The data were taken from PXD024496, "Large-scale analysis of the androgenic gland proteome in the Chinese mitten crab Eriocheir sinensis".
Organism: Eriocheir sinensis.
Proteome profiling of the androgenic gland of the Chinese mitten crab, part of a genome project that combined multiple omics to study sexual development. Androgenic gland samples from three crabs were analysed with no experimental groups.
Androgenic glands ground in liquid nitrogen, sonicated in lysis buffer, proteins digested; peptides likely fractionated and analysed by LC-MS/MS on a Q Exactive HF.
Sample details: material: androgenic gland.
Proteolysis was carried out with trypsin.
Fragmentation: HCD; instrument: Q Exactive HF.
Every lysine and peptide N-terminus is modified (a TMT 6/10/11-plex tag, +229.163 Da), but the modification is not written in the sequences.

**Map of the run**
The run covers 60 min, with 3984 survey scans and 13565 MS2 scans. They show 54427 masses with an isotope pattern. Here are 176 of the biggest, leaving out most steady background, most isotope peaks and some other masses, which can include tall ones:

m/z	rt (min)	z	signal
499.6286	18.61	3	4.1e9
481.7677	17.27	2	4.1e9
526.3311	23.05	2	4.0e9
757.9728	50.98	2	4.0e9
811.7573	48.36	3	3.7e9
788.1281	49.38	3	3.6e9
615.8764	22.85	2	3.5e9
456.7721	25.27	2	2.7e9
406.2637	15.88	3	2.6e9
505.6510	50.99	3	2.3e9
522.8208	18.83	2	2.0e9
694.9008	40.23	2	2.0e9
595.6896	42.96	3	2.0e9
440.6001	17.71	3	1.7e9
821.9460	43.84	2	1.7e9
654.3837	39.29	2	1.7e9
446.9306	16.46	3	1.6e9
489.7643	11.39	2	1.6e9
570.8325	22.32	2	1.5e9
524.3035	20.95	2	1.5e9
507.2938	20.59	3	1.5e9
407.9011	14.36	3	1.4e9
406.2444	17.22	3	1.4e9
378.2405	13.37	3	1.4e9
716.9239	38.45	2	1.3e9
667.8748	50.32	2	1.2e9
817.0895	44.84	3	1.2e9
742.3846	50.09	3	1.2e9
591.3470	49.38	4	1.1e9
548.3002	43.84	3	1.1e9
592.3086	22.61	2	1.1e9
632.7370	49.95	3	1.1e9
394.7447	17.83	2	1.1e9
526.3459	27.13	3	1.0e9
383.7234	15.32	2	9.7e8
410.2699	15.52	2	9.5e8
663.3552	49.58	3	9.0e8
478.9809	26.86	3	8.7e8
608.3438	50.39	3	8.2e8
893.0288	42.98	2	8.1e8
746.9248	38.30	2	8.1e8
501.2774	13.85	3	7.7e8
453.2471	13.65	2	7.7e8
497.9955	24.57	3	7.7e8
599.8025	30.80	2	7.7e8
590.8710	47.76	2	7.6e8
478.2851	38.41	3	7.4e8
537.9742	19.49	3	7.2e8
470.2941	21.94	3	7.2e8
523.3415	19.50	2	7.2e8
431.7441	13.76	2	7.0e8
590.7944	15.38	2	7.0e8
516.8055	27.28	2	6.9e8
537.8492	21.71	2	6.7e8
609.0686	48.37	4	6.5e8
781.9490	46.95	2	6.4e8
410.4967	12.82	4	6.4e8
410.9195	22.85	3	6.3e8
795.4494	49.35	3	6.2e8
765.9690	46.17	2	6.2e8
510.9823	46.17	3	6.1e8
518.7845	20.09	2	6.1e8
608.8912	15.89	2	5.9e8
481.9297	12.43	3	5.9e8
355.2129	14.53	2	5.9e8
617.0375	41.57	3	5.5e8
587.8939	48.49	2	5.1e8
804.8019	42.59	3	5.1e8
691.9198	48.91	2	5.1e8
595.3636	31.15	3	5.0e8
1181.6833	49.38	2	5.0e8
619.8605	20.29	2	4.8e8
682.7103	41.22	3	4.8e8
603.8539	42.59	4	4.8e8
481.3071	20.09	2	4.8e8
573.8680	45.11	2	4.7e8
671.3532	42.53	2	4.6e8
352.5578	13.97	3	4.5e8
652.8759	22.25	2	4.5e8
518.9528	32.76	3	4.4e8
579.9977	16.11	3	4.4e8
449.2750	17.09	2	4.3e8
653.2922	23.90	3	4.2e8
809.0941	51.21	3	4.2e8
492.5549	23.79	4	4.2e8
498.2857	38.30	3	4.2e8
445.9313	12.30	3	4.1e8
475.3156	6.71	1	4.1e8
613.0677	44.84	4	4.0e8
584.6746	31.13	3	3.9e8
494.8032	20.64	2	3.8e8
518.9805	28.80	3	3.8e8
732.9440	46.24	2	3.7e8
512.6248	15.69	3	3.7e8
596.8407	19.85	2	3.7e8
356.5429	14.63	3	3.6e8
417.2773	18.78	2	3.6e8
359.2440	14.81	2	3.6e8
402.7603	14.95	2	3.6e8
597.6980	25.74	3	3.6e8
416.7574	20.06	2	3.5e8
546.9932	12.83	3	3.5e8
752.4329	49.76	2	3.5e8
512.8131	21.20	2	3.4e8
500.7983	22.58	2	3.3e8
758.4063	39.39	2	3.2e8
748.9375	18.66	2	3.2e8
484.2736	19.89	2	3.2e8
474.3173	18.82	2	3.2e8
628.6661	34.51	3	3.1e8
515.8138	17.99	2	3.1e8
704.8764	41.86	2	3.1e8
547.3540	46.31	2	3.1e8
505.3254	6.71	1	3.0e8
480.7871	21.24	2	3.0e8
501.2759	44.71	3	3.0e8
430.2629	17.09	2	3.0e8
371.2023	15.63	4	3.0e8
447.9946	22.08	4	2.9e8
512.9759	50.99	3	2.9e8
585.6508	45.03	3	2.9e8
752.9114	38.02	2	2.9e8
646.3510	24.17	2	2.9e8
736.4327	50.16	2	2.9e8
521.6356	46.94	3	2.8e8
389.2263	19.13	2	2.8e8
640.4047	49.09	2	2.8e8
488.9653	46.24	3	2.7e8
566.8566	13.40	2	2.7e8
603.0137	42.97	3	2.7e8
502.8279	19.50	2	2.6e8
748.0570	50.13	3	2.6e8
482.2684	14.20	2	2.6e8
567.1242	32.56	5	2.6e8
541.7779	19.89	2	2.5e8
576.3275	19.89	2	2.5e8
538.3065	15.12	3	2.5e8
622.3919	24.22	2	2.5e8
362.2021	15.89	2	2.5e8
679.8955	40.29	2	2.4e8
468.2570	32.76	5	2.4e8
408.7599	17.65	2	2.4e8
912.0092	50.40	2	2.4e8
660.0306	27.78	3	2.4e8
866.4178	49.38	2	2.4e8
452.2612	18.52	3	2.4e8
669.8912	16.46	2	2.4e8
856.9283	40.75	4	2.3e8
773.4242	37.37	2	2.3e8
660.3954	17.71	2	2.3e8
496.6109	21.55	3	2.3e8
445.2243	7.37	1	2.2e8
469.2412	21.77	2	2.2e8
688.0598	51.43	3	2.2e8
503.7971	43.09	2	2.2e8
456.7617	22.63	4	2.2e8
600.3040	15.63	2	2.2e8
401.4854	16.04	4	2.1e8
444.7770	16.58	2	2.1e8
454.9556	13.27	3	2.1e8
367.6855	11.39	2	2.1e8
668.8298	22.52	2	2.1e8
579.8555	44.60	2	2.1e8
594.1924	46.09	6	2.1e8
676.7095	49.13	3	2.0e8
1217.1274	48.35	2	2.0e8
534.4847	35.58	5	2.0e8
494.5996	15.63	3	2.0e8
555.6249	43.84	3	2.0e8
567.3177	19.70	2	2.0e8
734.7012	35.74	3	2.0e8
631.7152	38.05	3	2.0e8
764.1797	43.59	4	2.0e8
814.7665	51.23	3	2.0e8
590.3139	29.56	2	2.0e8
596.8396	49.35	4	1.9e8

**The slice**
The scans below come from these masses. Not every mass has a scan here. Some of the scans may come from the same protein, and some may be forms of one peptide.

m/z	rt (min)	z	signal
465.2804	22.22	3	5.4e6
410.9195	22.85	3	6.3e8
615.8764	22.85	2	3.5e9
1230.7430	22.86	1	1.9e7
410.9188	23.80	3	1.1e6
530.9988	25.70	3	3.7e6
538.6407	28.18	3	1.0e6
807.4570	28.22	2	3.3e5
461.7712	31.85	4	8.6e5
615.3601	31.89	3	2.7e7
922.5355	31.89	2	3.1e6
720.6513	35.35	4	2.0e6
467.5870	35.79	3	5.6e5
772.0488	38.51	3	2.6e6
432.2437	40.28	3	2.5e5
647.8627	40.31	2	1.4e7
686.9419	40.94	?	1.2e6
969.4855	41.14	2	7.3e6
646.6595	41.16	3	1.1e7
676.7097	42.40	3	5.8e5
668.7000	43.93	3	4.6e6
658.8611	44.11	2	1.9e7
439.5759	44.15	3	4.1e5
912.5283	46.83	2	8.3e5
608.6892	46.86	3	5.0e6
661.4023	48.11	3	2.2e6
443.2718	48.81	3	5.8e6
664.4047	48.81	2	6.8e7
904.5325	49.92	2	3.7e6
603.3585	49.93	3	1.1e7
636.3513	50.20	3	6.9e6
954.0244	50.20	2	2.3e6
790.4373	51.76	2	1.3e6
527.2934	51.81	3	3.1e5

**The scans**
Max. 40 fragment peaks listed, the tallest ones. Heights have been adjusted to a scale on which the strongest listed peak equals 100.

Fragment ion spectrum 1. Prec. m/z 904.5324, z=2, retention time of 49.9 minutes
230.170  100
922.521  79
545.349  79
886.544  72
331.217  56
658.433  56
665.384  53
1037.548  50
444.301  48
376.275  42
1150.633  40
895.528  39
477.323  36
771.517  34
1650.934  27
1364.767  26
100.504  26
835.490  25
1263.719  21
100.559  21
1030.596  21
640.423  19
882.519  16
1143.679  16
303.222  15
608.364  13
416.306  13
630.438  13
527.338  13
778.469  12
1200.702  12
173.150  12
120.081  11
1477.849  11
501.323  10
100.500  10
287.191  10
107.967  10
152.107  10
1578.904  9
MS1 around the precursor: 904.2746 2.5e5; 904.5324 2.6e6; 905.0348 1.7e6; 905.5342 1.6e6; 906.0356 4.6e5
Annotated peaks: y1 +K at 376.275 | y2 +T at 477.323 | y3 +M at 608.364 | y4 +G at 665.384 | y5 +I at 778.469 | y6 +G at 835.490 | y7 +S at 922.521 | y8 +D at 1037.548 | y9 +I at 1150.633 | y10 +I at 1263.719 | y11 +T at 1364.767 | y12 +L at 1477.849 | b1 +T at 331.217 | b2 +L at 444.301 | b3 +T at 545.349 | b4 +I at 658.433 | b5 +I at 771.517 | b6 +D at 886.544 | b8 +SG at 1030.596 | b9 +I at 1143.679 | b10 +G at 1200.702 | b3-H2O at 527.338 | b4-H2O at 640.423 | a1 at 303.222 | a2 at 416.306 | a4 at 630.438 | parent-H2O^2 at 895.528 | intact tag at 230.170
Match: TLTIIDSGIGMTK
ID confidence: 99%
Source protein: Heat shock protein 83 (I6LKT2, Eriocheir sinensis)

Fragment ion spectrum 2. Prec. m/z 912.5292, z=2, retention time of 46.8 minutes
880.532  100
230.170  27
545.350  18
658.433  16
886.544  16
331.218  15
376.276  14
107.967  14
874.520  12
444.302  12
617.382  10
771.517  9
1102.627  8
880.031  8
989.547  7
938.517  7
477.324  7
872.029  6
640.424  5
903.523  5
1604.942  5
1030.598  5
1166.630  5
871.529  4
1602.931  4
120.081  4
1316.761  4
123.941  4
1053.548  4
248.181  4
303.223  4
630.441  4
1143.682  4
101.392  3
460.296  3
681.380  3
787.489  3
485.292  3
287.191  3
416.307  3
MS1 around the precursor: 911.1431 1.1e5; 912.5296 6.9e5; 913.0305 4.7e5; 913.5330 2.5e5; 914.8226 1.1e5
Relative to scan 1, the neutral mass is about 15.99 Da heavier. Recurring here: that scan's b3, b4, b5, b6, b8, b9, y1 and y2. Shifted by that mass: scan 1's y4 to 681.380, y7 to 938.517, y8 to 1053.548, y9 to 1166.630.
Annotated peaks: y1 +K at 376.276 | y2 +T at 477.324 | y4 +GM[+15.9949] at 681.380 | y7 +SGI at 938.517 | y8 +D at 1053.548 | y9 +I at 1166.630 | b1 +T at 331.218 | b2 +L at 444.302 | b3 +T at 545.350 | b4 +I at 658.433 | b5 +I at 771.517 | b6 +D at 886.544 | b8 +SG at 1030.598 | b9 +I at 1143.682 | y2-NH3 at 460.296 | y4-CH4SO at 617.382 | y6-CH4SO at 787.489 | y7-CH4SO at 874.520 | y8-CH4SO at 989.547 | y9-CH4SO at 1102.627 | y11-CH4SO at 1316.761 | b4-H2O at 640.424 | a1 at 303.223 | a2 at 416.307 | a4 at 630.441 | parent-CH4SO^2 at 880.532 | parent-H2O^2 at 903.523 | intact tag at 230.170
Match: TLTIIDSGIGM[+15.9949]TK
ID confidence: 99%
Source protein: Heat shock protein 83 (I6LKT2, Eriocheir sinensis)

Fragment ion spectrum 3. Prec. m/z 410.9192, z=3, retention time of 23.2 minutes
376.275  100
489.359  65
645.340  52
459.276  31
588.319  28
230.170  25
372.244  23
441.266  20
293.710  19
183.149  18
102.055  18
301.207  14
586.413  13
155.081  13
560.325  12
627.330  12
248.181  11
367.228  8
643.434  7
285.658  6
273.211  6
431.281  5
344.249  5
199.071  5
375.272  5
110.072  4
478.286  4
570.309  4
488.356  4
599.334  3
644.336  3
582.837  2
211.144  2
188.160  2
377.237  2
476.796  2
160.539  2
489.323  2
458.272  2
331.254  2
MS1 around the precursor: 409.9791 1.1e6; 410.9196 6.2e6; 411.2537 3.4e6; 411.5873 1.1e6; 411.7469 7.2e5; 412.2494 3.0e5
Annotated peaks: y1 +K at 376.275 | y2 +L at 489.359 | y3 +P at 586.413 | y3^2 at 293.710 | y4 +G at 643.434 | b1 +A at 301.207 | b2 +A at 372.244 | b3 +S at 459.276 | b4 +E at 588.319 | b5 +G at 645.340 | b3-H2O at 441.266 | b4-H2O at 570.309 | b5-H2O at 627.330 | a1 at 273.211 | a2 at 344.249 | a3 at 431.281 | a4 at 560.325 | internal-GP at 155.081 | internal-PL-CO at 183.149 | internal-PL at 211.144 | E immonium at 102.055 | intact tag at 230.170
Match: AASEGPLK
ID confidence: 99%
Source protein: Glyceraldehyde-3-phosphate dehydrogenase (D7RF64, Eriocheir sinensis)

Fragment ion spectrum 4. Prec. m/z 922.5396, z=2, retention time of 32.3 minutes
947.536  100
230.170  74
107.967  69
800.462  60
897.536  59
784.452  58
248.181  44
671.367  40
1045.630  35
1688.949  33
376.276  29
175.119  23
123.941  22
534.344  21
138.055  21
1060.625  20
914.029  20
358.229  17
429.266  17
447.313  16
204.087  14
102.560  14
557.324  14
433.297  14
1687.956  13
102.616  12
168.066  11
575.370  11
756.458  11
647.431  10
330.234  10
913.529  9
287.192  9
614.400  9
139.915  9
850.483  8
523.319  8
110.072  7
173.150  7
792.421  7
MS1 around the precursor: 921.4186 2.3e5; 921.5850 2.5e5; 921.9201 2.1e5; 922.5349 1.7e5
Annotated peaks: y1 +K at 376.276 | y2 +A at 447.313 | y4 +GA at 575.370 | y7 +SST at 850.483 | y8 +P at 947.536 | y9 +I at 1060.625 | b1 +G at 287.192 | b2 +A at 358.229 | b3 +A at 429.266 | b4 +Q at 557.324 | b5 +N at 671.367 | b6 +I at 784.452 | b7 +I at 897.536 | a2 at 330.234 | a6 at 756.458 | parent-H2O^2 at 913.529 | parent-NH3^2 at 914.029 | intact tag at 230.170
Match: GAAQNIIPSSTGAAK
ID confidence: 90%
Source protein: Glyceraldehyde-3-phosphate dehydrogenase (D7RF64, Eriocheir sinensis)

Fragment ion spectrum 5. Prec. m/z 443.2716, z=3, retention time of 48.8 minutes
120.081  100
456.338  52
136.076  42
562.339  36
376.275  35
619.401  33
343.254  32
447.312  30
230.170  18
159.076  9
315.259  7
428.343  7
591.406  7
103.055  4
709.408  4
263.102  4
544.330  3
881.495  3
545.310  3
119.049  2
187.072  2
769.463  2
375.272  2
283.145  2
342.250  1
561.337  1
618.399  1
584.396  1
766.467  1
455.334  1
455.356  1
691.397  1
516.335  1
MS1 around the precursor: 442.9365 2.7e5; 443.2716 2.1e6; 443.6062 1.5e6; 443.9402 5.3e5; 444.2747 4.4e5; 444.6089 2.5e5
Annotated peaks: y1 +K at 376.275 | y2 +A at 447.312 | y3 +N[+0.9840] at 562.339 | y4 +F at 709.408 | b1 +L at 343.254 | b2 +I at 456.338 | b3 +Y at 619.401 | b4 +F at 766.467 | b5 +N[+0.9840] at 881.495 | y3-H2O at 544.330 | y3-NH3 at 545.310 | y4-H2O at 691.397 | a1 at 315.259 | a2 at 428.343 | a3 at 591.406 | internal-N[+0.9840]A-CO at 159.076 | internal-N[+0.9840]A at 187.072 | internal-FN[+0.9840] at 263.102 | F immonium at 120.081 | Y immonium at 136.076 | intact tag at 230.170
Match: LIYFN[+0.9840]AK
ID confidence: 99%
Source protein: glutathione transferase (PGDS, I6LWU2, Eriocheir sinensis)

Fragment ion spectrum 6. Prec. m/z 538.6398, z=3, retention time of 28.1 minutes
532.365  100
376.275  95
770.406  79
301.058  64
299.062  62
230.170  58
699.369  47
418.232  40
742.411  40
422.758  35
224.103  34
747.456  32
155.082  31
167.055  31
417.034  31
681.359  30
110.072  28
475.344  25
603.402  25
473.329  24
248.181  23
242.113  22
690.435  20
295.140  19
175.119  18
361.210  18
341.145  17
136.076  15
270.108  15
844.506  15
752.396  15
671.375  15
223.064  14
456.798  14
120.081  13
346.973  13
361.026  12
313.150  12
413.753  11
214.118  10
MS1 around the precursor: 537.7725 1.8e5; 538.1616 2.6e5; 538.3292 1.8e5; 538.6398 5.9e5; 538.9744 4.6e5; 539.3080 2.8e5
Annotated peaks: y1 +K at 376.275 | y2 +V at 475.344 | y3 +G at 532.365 | y4 +A at 603.402 | y5 +S at 690.435 | y6 +G at 747.456 | y7 +P at 844.506 | y7^2 at 422.758 | b1 +M at 361.210 | b2 +G at 418.232 | b5 +PPS at 699.369 | b6 +A at 770.406 | y7-H2O^2 at 413.753 | b5-H2O at 681.359 | b6-H2O at 752.396 | a5 at 671.375 | a6 at 742.411 | internal-GP at 155.082 | internal-PGS-H2O at 224.103 | internal-PGS at 242.113 | internal-SAPG at 313.150 | intact tag at 230.170
Match: MGPPSAPGSAGVK
ID confidence: 99%
Source protein: Rab-1 (L7RUN6, Eriocheir sinensis)

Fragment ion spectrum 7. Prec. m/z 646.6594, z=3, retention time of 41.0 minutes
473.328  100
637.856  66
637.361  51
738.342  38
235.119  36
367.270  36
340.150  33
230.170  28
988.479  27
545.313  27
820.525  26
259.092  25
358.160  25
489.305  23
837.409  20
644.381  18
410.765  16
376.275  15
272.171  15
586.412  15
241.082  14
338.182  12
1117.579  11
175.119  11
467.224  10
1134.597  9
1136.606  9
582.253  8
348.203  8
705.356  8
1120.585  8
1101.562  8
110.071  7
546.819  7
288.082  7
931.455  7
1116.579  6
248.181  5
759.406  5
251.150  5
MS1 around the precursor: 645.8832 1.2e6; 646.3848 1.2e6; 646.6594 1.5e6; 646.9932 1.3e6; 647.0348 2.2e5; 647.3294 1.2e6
Annotated peaks: y1 +R at 175.119 | y2 +Y at 338.182 | y3 +E at 467.224 | y4 +D at 582.253 | y6 +GV at 738.342 | y7 +V at 837.409 | b3 +TVD at 545.313 | b4 +V at 644.381 | b5 +N[+0.9840] at 759.406 | b7 +GD at 931.455 | b8 +G at 988.479 | b9 +L at 1101.562 | internal-N[+0.9840]GD at 288.082 | intact tag at 230.170
Match: TVDVN[+0.9840]GDGLVGVDEYR
ID confidence: 99%
Source protein: a variant or close relative of Sarcoplasmic calcium-binding protein variant c (SCPc, A0A0B5JJZ2, Eriocheir sinensis)

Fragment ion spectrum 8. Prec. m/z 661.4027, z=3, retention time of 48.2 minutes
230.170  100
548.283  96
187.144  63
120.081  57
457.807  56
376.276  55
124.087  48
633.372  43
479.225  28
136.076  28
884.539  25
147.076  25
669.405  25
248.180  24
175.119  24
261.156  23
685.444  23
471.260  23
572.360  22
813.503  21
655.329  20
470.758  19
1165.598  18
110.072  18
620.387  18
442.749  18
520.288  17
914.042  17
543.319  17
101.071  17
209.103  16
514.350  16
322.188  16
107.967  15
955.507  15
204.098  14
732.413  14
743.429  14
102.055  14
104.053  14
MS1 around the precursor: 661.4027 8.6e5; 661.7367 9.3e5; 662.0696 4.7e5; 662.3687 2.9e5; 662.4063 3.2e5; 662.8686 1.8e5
Annotated peaks: y1 +K at 376.276 | y4 +FYG at 743.429 | y6 +PN[+0.9840] at 955.507 | b4^2 at 457.807 | b5^2 +L at 514.350 | b7^2 +PN[+0.9840] at 620.387 | F immonium at 120.081 | Y immonium at 136.076 | intact tag at 230.170
Match: VIKDLPN[+0.9840]FYGK
ID confidence: 35%
Could also be: none of these, 65%
Source protein: Hemocyanin subunit 1 (A0A8K1X2Y2, Eriocheir sinensis), if the peptide is right

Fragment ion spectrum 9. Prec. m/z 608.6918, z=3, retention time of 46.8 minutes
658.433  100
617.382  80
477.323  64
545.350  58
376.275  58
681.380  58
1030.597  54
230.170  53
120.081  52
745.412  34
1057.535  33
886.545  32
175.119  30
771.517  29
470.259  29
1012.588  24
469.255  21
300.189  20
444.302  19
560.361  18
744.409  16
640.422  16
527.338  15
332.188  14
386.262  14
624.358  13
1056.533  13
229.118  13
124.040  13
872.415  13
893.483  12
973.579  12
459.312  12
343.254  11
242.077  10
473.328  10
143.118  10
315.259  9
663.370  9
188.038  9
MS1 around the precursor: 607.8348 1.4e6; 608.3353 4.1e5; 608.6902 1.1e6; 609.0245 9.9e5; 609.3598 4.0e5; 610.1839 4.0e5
The same neutral mass as scan 2, at another charge and at about the same time. The peaks in common include that scan's b3, b4, b5, b6, b8, y1, y2 and y4.
Annotated peaks: y1 +K at 376.275 | y2 +T at 477.323 | y3 +M[+15.9949] at 624.358 | y4 +G at 681.380 | b2 +TL at 444.302 | b3 +T at 545.350 | b4 +I at 658.433 | b5 +I at 771.517 | b6 +D at 886.545 | b7 +S at 973.579 | b8 +G at 1030.597 | y2-H2O at 459.312 | y3-CH4SO at 560.361 | y4-CH4SO at 617.382 | y4-H2O at 663.370 | y4-H2O^2 at 332.188 | b3-H2O at 527.338 | b4-H2O at 640.422 | b8-H2O at 1012.588 | internal-ID at 229.118 | intact tag at 230.170
Match: TLTIIDSGIGM[+15.9949]TK
ID confidence: 98%
Source protein: Heat shock protein 83 (I6LKT2, Eriocheir sinensis)

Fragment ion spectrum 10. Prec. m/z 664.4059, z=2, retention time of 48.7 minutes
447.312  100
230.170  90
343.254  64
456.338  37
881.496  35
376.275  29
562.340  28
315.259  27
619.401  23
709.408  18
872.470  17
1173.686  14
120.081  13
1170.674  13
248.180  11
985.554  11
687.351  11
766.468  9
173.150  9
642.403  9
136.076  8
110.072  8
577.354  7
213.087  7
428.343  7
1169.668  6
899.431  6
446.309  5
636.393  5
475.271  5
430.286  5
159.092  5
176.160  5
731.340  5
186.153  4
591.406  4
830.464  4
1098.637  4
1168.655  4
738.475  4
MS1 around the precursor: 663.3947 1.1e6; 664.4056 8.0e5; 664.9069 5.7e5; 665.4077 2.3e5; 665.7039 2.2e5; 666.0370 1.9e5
Same neutral mass as scan 5, at another charge and at about the same time. Shared peaks include scan 5's b2, b3, b4, b5, y1, y2, y3 and y4.
Annotated peaks: y1 +K at 376.275 | y2 +A at 447.312 | y3 +N[+0.9840] at 562.340 | y4 +F at 709.408 | y5 +Y at 872.470 | y6 +I at 985.554 | b1 +L at 343.254 | b2 +I at 456.338 | b3 +Y at 619.401 | b4 +F at 766.468 | b5 +N[+0.9840] at 881.496 | y2-NH3 at 430.286 | a1 at 315.259 | a2 at 428.343 | a3 at 591.406 | a4 at 738.475 | F immonium at 120.081 | Y immonium at 136.076 | intact tag at 230.170
Match: LIYFN[+0.9840]AK
ID confidence: 99%
Source protein: glutathione transferase (PGDS, I6LWU2, Eriocheir sinensis)

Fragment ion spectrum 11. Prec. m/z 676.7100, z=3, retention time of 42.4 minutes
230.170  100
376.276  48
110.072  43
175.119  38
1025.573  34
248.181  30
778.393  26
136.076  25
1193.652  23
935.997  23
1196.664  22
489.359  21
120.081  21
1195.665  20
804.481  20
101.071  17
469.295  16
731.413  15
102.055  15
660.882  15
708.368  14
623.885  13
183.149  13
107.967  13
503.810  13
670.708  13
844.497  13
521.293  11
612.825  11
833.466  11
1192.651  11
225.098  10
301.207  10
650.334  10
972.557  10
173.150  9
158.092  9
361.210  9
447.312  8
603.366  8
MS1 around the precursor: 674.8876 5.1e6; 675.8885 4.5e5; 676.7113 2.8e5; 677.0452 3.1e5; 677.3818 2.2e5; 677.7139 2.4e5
Annotated peaks: y1 +K at 376.276 | y2 +I at 489.359 | y4 +EW at 804.481 | b1 +A at 301.207 | b5 at 731.413 | b6 +L at 844.497 | b7 +Q at 972.557 | b9^2 +N[+0.9840]H at 612.825 | parent-H2O^3 at 670.708 | Q immonium at 101.071 | E immonium at 102.055 | H immonium at 110.072 | intact tag at 230.170
Match: ADLTTLQN[+0.9840]HEWIK
ID confidence: 90%
Source protein: mitogen-activated protein kinase kinase (A0A0U1WR14, Eriocheir sinensis)

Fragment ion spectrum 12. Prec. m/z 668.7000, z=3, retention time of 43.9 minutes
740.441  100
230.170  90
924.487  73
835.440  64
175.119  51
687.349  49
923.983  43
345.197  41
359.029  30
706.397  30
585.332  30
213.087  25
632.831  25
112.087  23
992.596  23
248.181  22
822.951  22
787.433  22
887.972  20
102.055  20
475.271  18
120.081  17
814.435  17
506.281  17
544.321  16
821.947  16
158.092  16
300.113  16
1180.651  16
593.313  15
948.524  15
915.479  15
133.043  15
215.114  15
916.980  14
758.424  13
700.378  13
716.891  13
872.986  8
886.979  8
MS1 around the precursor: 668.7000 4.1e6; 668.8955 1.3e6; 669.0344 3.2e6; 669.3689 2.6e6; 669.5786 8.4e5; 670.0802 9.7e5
Annotated peaks: -
Match: unknown

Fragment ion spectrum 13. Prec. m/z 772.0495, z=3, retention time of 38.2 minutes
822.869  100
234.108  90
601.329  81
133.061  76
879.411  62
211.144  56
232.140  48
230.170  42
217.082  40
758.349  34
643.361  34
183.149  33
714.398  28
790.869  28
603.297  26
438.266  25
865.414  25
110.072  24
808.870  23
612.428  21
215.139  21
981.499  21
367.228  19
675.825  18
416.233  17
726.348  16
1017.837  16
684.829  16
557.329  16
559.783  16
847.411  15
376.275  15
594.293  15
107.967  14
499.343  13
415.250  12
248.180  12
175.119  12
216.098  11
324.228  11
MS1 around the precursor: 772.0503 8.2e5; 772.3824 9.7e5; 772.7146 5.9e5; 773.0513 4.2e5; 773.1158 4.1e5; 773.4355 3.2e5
Annotated peaks: y1 +N at 133.061 | y2 +T at 234.108 | y5 +PLI at 557.329 | b1 +H at 367.228 | b2 +A at 438.266 | b3 +Y at 601.329 | b7 at 981.499 | b8^2 +H at 559.783 | b9^2 +S at 603.297 | b10^2 +Y at 684.829 | b11^2 +M[+15.9949] at 758.349 | b12^2 +E at 822.869 | b13^2 +I at 879.411 | y2-H2O at 216.098 | y2-NH3 at 217.082 | b9-H2O^2 at 594.293 | b10-H2O^2 at 675.825 | internal-IP-CO at 183.149 | internal-IP at 211.144 | internal-IT at 215.139 | internal-IPL at 324.228 | H immonium at 110.072 | intact tag at 230.170
Match: HAYPPADHSYM[+15.9949]EIPLITN
ID confidence: 99%
Source protein: Cytochrome c oxidase subunit 1 (CO1, B8XX81, Eriocheir sinensis)

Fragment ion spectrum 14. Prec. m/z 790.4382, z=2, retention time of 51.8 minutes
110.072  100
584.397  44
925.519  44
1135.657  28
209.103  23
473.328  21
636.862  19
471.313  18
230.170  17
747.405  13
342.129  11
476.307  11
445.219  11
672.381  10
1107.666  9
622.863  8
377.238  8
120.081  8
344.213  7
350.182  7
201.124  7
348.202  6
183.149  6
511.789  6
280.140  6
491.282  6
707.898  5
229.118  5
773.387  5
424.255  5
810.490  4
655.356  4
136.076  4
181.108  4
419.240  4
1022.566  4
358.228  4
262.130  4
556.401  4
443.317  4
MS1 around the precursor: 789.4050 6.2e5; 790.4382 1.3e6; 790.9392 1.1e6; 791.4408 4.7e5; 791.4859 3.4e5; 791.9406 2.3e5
Annotated peaks: y4 at 445.219 | y6 +PL at 655.356 | b2 +AG at 358.228 | b3 +L at 471.313 | b4 +L at 584.397 | b6 +PE at 810.490 | b7 +D at 925.519 | b8 +P at 1022.566 | b9 +L at 1135.657 | b10^2 +H at 636.862 | b11^2 +A at 672.381 | b12^2 +A at 707.898 | a3 at 443.317 | a4 at 556.401 | a9 at 1107.666 | internal-HA-CO at 181.108 | internal-HA at 209.103 | internal-HAA at 280.140 | internal-PED at 342.129 | internal-PLH at 348.202 | internal-PLHA at 419.240 | H immonium at 110.072 | F immonium at 120.081 | intact tag at 230.170
Match: AGLLPEDPLHAAF
ID confidence: 99%
Source protein: glutathione transferase (PGDS, I6LWU2, Eriocheir sinensis)

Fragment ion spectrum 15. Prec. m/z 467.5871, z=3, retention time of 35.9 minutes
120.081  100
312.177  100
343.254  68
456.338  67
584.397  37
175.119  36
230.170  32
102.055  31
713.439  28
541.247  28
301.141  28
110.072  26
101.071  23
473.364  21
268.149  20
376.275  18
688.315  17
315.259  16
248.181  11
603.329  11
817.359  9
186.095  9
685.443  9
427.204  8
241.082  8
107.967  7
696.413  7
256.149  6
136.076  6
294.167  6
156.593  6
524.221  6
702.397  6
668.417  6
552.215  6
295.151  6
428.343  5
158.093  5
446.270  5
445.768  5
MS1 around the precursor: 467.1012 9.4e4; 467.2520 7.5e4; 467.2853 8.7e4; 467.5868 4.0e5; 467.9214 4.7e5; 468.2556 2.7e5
Annotated peaks: y1 +R at 175.119 | y2 +H at 312.177 | y2^2 at 156.593 | y3 +D at 427.204 | y4 +N at 541.247 | y5 +F at 688.315 | y6 +E at 817.359 | b1 +L at 343.254 | b2 +L at 456.338 | b3 +Q at 584.397 | b4 +E at 713.439 | y1-NH3 at 158.093 | y2-H2O at 294.167 | y2-NH3 at 295.151 | y4-NH3 at 524.221 | b4-NH3 at 696.413 | a1 at 315.259 | a2 at 428.343 | a4 at 685.443 | Q immonium at 101.071 | E immonium at 102.055 | H immonium at 110.072 | F immonium at 120.081 | intact tag at 230.170
Match: LLQEFNDHR
ID confidence: 75%
Could also be: none of these, 25%

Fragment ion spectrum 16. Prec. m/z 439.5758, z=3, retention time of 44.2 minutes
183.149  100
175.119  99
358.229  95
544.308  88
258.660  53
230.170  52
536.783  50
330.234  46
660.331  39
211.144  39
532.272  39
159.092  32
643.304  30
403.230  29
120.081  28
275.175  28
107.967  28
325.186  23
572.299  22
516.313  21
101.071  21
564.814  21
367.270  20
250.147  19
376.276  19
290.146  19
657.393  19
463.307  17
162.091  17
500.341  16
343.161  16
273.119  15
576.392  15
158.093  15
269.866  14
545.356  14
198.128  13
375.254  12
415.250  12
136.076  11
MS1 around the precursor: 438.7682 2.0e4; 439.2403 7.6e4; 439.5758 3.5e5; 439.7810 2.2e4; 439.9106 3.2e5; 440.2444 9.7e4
Annotated peaks: y1 +R at 175.119 | y2 +D at 290.146 | y3 +I at 403.230 | y4 +E at 532.272 | y5 +Q at 660.331 | b1 +Q at 358.229 | b2 +W at 544.308 | b3 +L at 657.393 | y1-NH3 at 158.093 | y2-NH3 at 273.119 | y5-NH3 at 643.304 | a1 at 330.234 | a2 at 516.313 | Q immonium at 101.071 | W immonium at 159.092 | intact tag at 230.170
Match: QWLQEIDR
ID confidence: 99%
Source protein: Rab-1 (L7RUN6, Eriocheir sinensis)

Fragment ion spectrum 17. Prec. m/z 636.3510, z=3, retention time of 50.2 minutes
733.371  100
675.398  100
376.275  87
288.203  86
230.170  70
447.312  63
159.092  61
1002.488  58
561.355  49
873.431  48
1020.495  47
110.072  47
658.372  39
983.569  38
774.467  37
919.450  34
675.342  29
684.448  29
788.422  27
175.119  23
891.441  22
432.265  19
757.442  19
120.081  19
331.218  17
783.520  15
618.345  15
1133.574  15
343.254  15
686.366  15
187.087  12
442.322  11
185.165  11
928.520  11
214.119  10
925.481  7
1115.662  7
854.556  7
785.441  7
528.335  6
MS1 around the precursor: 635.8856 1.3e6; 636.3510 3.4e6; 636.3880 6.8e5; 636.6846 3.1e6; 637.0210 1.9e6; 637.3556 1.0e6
Annotated peaks: y1 +K at 376.275 | y2 +A at 447.312 | y3 +N at 561.355 | y4 +N at 675.398 | y5 +V at 774.467 | b1 +T at 331.218 | b2 +T at 432.265 | b3 +W at 618.345 | b4 +D at 733.371 | b5 +W at 919.450 | b6 +T at 1020.495 | b7 +L at 1133.574 | y4-NH3 at 658.372 | y5-NH3 at 757.442 | b6-H2O at 1002.488 | internal-VN at 214.119 | W immonium at 159.092 | intact tag at 230.170
Match: TTWDWTLVNNAK
ID confidence: 99%
Source protein: Heat shock protein 83 (HSP90, A0AAF0YZZ3, Eriocheir sinensis)

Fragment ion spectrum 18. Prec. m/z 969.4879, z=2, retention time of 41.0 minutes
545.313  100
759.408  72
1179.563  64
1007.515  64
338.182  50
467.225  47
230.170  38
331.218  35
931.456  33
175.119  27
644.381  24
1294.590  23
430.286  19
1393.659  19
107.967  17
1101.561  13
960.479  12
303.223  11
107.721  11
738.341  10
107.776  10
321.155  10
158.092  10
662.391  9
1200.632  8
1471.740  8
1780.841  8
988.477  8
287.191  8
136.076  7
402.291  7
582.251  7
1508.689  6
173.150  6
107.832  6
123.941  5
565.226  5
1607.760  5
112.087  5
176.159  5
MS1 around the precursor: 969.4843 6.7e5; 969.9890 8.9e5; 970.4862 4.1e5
Same neutral mass as scan 7, in a different charge state and at about the same time. Shared peaks include that scan's b7, b8, b9, y1, y2, y3, y4 and y6.
Annotated peaks: y1 +R at 175.119 | y2 +Y at 338.182 | y3 +E at 467.225 | y4 +D at 582.251 | y6 +GV at 738.341 | y9 +GLV at 1007.515 | y11 +GD at 1179.563 | y12 +N[+0.9840] at 1294.590 | y13 +V at 1393.659 | y14 +D at 1508.689 | y15 +V at 1607.760 | b1 +T at 331.218 | b2 +V at 430.286 | b3 +D at 545.313 | b4 +V at 644.381 | b5 +N[+0.9840] at 759.408 | b7 +GD at 931.456 | b8 +G at 988.477 | b9 +L at 1101.561 | b10 +V at 1200.632 | b13 +GVD at 1471.740 | y1-NH3 at 158.092 | y2-NH3 at 321.155 | y4-NH3 at 565.226 | a1 at 303.223 | a2 at 402.291 | parent-H2O^2 at 960.479 | R-NH3 immonium at 112.087 | Y immonium at 136.076 | intact tag at 230.170
Match: TVDVN[+0.9840]GDGLVGVDEYR
ID confidence: 99%
Source protein: a variant or close relative of Sarcoplasmic calcium-binding protein variant c (SCPc, A0A0B5JJZ2, Eriocheir sinensis)

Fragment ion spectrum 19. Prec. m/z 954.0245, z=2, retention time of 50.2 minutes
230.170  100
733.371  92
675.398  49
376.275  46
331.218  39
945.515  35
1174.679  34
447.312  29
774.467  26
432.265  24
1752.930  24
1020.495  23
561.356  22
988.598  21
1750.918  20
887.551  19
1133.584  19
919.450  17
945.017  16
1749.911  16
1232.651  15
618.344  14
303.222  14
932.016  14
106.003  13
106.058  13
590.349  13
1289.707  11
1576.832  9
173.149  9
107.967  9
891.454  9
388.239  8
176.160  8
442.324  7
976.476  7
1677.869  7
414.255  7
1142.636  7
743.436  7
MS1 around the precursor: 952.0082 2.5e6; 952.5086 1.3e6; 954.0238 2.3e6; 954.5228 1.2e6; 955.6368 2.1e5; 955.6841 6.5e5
Same neutral mass as scan 17, in a different charge state and at about the same time. Shared peaks include that scan's b5, b6, b7, y1, y2, y3, y4 and y5.
Annotated peaks: y1 +K at 376.275 | y2 +A at 447.312 | y3 +N at 561.356 | y4 +N at 675.398 | y5 +V at 774.467 | y6 +L at 887.551 | y7 +T at 988.598 | y8 +W at 1174.679 | y9 +D at 1289.707 | y11 +TW at 1576.832 | b1 +T at 331.218 | b2 +T at 432.265 | b3 +W at 618.344 | b4 +D at 733.371 | b5 +W at 919.450 | b6 +T at 1020.495 | b7 +L at 1133.584 | b8 +V at 1232.651 | b2-H2O at 414.255 | a1 at 303.222 | a3 at 590.349 | a5 at 891.454 | parent-H2O^2 at 945.017 | parent-NH3^2 at 945.515 | intact tag at 230.170
Match: TTWDWTLVNNAK
ID confidence: 99%
Source protein: Heat shock protein 83 (HSP90, A0AAF0YZZ3, Eriocheir sinensis)

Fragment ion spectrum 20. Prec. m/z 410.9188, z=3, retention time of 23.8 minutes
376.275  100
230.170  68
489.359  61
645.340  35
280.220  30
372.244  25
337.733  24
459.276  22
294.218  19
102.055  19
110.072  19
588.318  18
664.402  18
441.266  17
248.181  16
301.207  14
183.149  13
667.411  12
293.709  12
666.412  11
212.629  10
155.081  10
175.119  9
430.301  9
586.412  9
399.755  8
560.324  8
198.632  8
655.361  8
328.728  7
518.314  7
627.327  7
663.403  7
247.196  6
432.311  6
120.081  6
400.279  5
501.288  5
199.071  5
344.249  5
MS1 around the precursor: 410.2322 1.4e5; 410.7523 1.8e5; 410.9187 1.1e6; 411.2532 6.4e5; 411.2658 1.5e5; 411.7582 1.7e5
The same precursor as scan 3. The peaks in common include that scan's b2, b3, b4, b5, y1, y2, y3 and y3^2.
Annotated peaks: y1 +K at 376.275 | y2 +L at 489.359 | y3 +P at 586.412 | y3^2 at 293.709 | b1 +A at 301.207 | b2 +A at 372.244 | b3 +S at 459.276 | b4 +E at 588.318 | b5 +G at 645.340 | b3-H2O at 441.266 | b5-H2O at 627.327 | a2 at 344.249 | a4 at 560.324 | internal-GP at 155.081 | E immonium at 102.055 | intact tag at 230.170
Match: AASEGPLK
ID confidence: 99%
Source protein: Glyceraldehyde-3-phosphate dehydrogenase (D7RF64, Eriocheir sinensis)

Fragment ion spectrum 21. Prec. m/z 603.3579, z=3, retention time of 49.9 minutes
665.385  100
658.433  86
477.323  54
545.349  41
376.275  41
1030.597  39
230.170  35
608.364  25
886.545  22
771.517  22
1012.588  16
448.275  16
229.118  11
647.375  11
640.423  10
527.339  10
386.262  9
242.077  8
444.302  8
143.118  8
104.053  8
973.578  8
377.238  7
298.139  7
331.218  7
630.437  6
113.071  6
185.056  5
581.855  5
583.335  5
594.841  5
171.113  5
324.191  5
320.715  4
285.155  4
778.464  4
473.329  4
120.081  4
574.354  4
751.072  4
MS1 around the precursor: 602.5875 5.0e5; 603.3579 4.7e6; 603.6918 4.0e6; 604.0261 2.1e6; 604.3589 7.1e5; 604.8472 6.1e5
Same neutral mass as scan 1, in a different charge state and at about the same time. Shared peaks include that scan's b5, b6, b8, y1, y2, y3, y4 and y5.
Annotated peaks: y1 +K at 376.275 | y2 +T at 477.323 | y3 +M at 608.364 | y4 +G at 665.385 | y5 +I at 778.464 | b1 +T at 331.218 | b2 +L at 444.302 | b3 +T at 545.349 | b4 +I at 658.433 | b5 +I at 771.517 | b6 +D at 886.545 | b7 +S at 973.578 | b8 +G at 1030.597 | y4-H2O at 647.375 | y4-H2O^2 at 324.191 | b3-H2O at 527.339 | b4-H2O at 640.423 | b8-H2O at 1012.588 | a4 at 630.437 | internal-GI-CO at 143.118 | internal-GI at 171.113 | internal-ID at 229.118 | M immonium at 104.053 | intact tag at 230.170
Match: TLTIIDSGIGMTK
ID confidence: 99%
Source protein: Heat shock protein 83 (I6LKT2, Eriocheir sinensis)

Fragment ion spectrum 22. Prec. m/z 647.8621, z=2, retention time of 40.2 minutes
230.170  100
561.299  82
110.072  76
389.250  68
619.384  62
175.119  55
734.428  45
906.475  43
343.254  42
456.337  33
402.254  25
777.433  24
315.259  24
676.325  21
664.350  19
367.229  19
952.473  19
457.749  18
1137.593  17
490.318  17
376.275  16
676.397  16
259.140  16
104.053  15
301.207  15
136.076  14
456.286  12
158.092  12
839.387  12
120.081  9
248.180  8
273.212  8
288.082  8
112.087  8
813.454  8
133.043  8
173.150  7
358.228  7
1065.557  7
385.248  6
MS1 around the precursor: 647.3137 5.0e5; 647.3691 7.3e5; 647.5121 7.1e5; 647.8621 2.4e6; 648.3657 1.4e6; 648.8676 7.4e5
Annotated peaks: y1 +R at 175.119 | y3 +LT at 389.250 | y5 +GD at 561.299 | y6 +N[+0.9840] at 676.325 | y7 +Y at 839.387 | y8 +L at 952.473 | b1 +L at 343.254 | b2 +L at 456.337 | b4 +YN[+0.9840] at 734.428 | b6 +GD at 906.475 | y1-NH3 at 158.092 | y2-NH3 at 259.140 | a1 at 315.259 | internal-N[+0.9840]GD at 288.082 | R-NH3 immonium at 112.087 | Y immonium at 136.076 | intact tag at 230.170
Match: LLYN[+0.9840]GDLTR
ID confidence: 99%
Source protein: Mitochondrial ARC (A0AA96HRD5, Eriocheir sinensis)

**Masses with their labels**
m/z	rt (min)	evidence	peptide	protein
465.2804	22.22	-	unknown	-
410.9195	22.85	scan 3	AASEGPLK	Glyceraldehyde-3-phosphate dehydrogenase (D7RF64)
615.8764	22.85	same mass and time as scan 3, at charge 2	AASEGPLK	Glyceraldehyde-3-phosphate dehydrogenase (D7RF64)
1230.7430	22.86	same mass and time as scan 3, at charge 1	AASEGPLK	Glyceraldehyde-3-phosphate dehydrogenase (D7RF64)
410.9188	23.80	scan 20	AASEGPLK	Glyceraldehyde-3-phosphate dehydrogenase (D7RF64)
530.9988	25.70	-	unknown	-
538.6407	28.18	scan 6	MGPPSAPGSAGVK	Rab-1 (L7RUN6)
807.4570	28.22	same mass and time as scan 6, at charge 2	MGPPSAPGSAGVK	Rab-1 (L7RUN6)
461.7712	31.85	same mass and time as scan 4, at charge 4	GAAQNIIPSSTGAAK	Glyceraldehyde-3-phosphate dehydrogenase (D7RF64)
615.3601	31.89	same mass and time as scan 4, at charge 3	GAAQNIIPSSTGAAK	Glyceraldehyde-3-phosphate dehydrogenase (D7RF64)
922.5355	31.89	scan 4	GAAQNIIPSSTGAAK	Glyceraldehyde-3-phosphate dehydrogenase (D7RF64)
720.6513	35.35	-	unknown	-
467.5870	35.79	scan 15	LLQEFNDHR (uncertain)	-
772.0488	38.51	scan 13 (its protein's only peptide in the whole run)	HAYPPADHSYM[+15.9949]EIPLITN	CO1 (rests on one peptide)
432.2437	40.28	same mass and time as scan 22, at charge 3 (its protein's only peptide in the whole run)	LLYN[+0.9840]GDLTR	Mitochondrial ARC (A0AA96HRD5) (rests on one peptide)
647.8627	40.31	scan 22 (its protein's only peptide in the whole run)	LLYN[+0.9840]GDLTR	Mitochondrial ARC (A0AA96HRD5) (rests on one peptide)
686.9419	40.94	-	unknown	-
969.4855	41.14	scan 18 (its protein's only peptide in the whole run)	TVDVN[+0.9840]GDGLVGVDEYR	a variant or close relative of SCPc (rests on one peptide)
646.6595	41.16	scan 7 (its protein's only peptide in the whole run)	TVDVN[+0.9840]GDGLVGVDEYR	a variant or close relative of SCPc (rests on one peptide)
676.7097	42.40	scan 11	ADLTTLQN[+0.9840]HEWIK	mitogen-activated protein kinase kinase (A0A0U1WR14)
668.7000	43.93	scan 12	unknown	-
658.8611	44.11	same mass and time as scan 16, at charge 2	QWLQEIDR	Rab-1 (L7RUN6)
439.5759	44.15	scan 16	QWLQEIDR	Rab-1 (L7RUN6)
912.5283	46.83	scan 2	TLTIIDSGIGM[+15.9949]TK	Heat shock protein 83 (I6LKT2)
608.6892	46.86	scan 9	TLTIIDSGIGM[+15.9949]TK	Heat shock protein 83 (I6LKT2)
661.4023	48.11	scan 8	VIKDLPN[+0.9840]FYGK (only a guess)	Hemocyanin subunit 1 (A0A8K1X2Y2), if the peptide is right
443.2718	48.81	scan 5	LIYFN[+0.9840]AK	PGDS
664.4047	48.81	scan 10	LIYFN[+0.9840]AK	PGDS
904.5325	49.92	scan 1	TLTIIDSGIGMTK	Heat shock protein 83 (I6LKT2)
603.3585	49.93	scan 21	TLTIIDSGIGMTK	Heat shock protein 83 (I6LKT2)
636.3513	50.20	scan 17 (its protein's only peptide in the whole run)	TTWDWTLVNNAK	HSP90 (rests on one peptide)
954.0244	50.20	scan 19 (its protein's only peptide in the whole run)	TTWDWTLVNNAK	HSP90 (rests on one peptide)
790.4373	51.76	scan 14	AGLLPEDPLHAAF	PGDS
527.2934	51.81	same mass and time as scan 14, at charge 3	AGLLPEDPLHAAF	PGDS

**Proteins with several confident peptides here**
- Scans 3, 4 and 20: 2 peptides of Glyceraldehyde-3-phosphate dehydrogenase (D7RF64, Eriocheir sinensis). These scans cover residues 198-212 and 261-268 of its 333 residues.
- Scans 5, 10 and 14: 2 peptides of glutathione transferase (PGDS, I6LWU2, Eriocheir sinensis). These scans cover residues 6-12 and 75-87 of its 204 residues.
- Scans 6 and 16: 2 peptides of Rab-1 (L7RUN6, Eriocheir sinensis). These scans cover residues 104-111 and 176-188 of its 204 residues.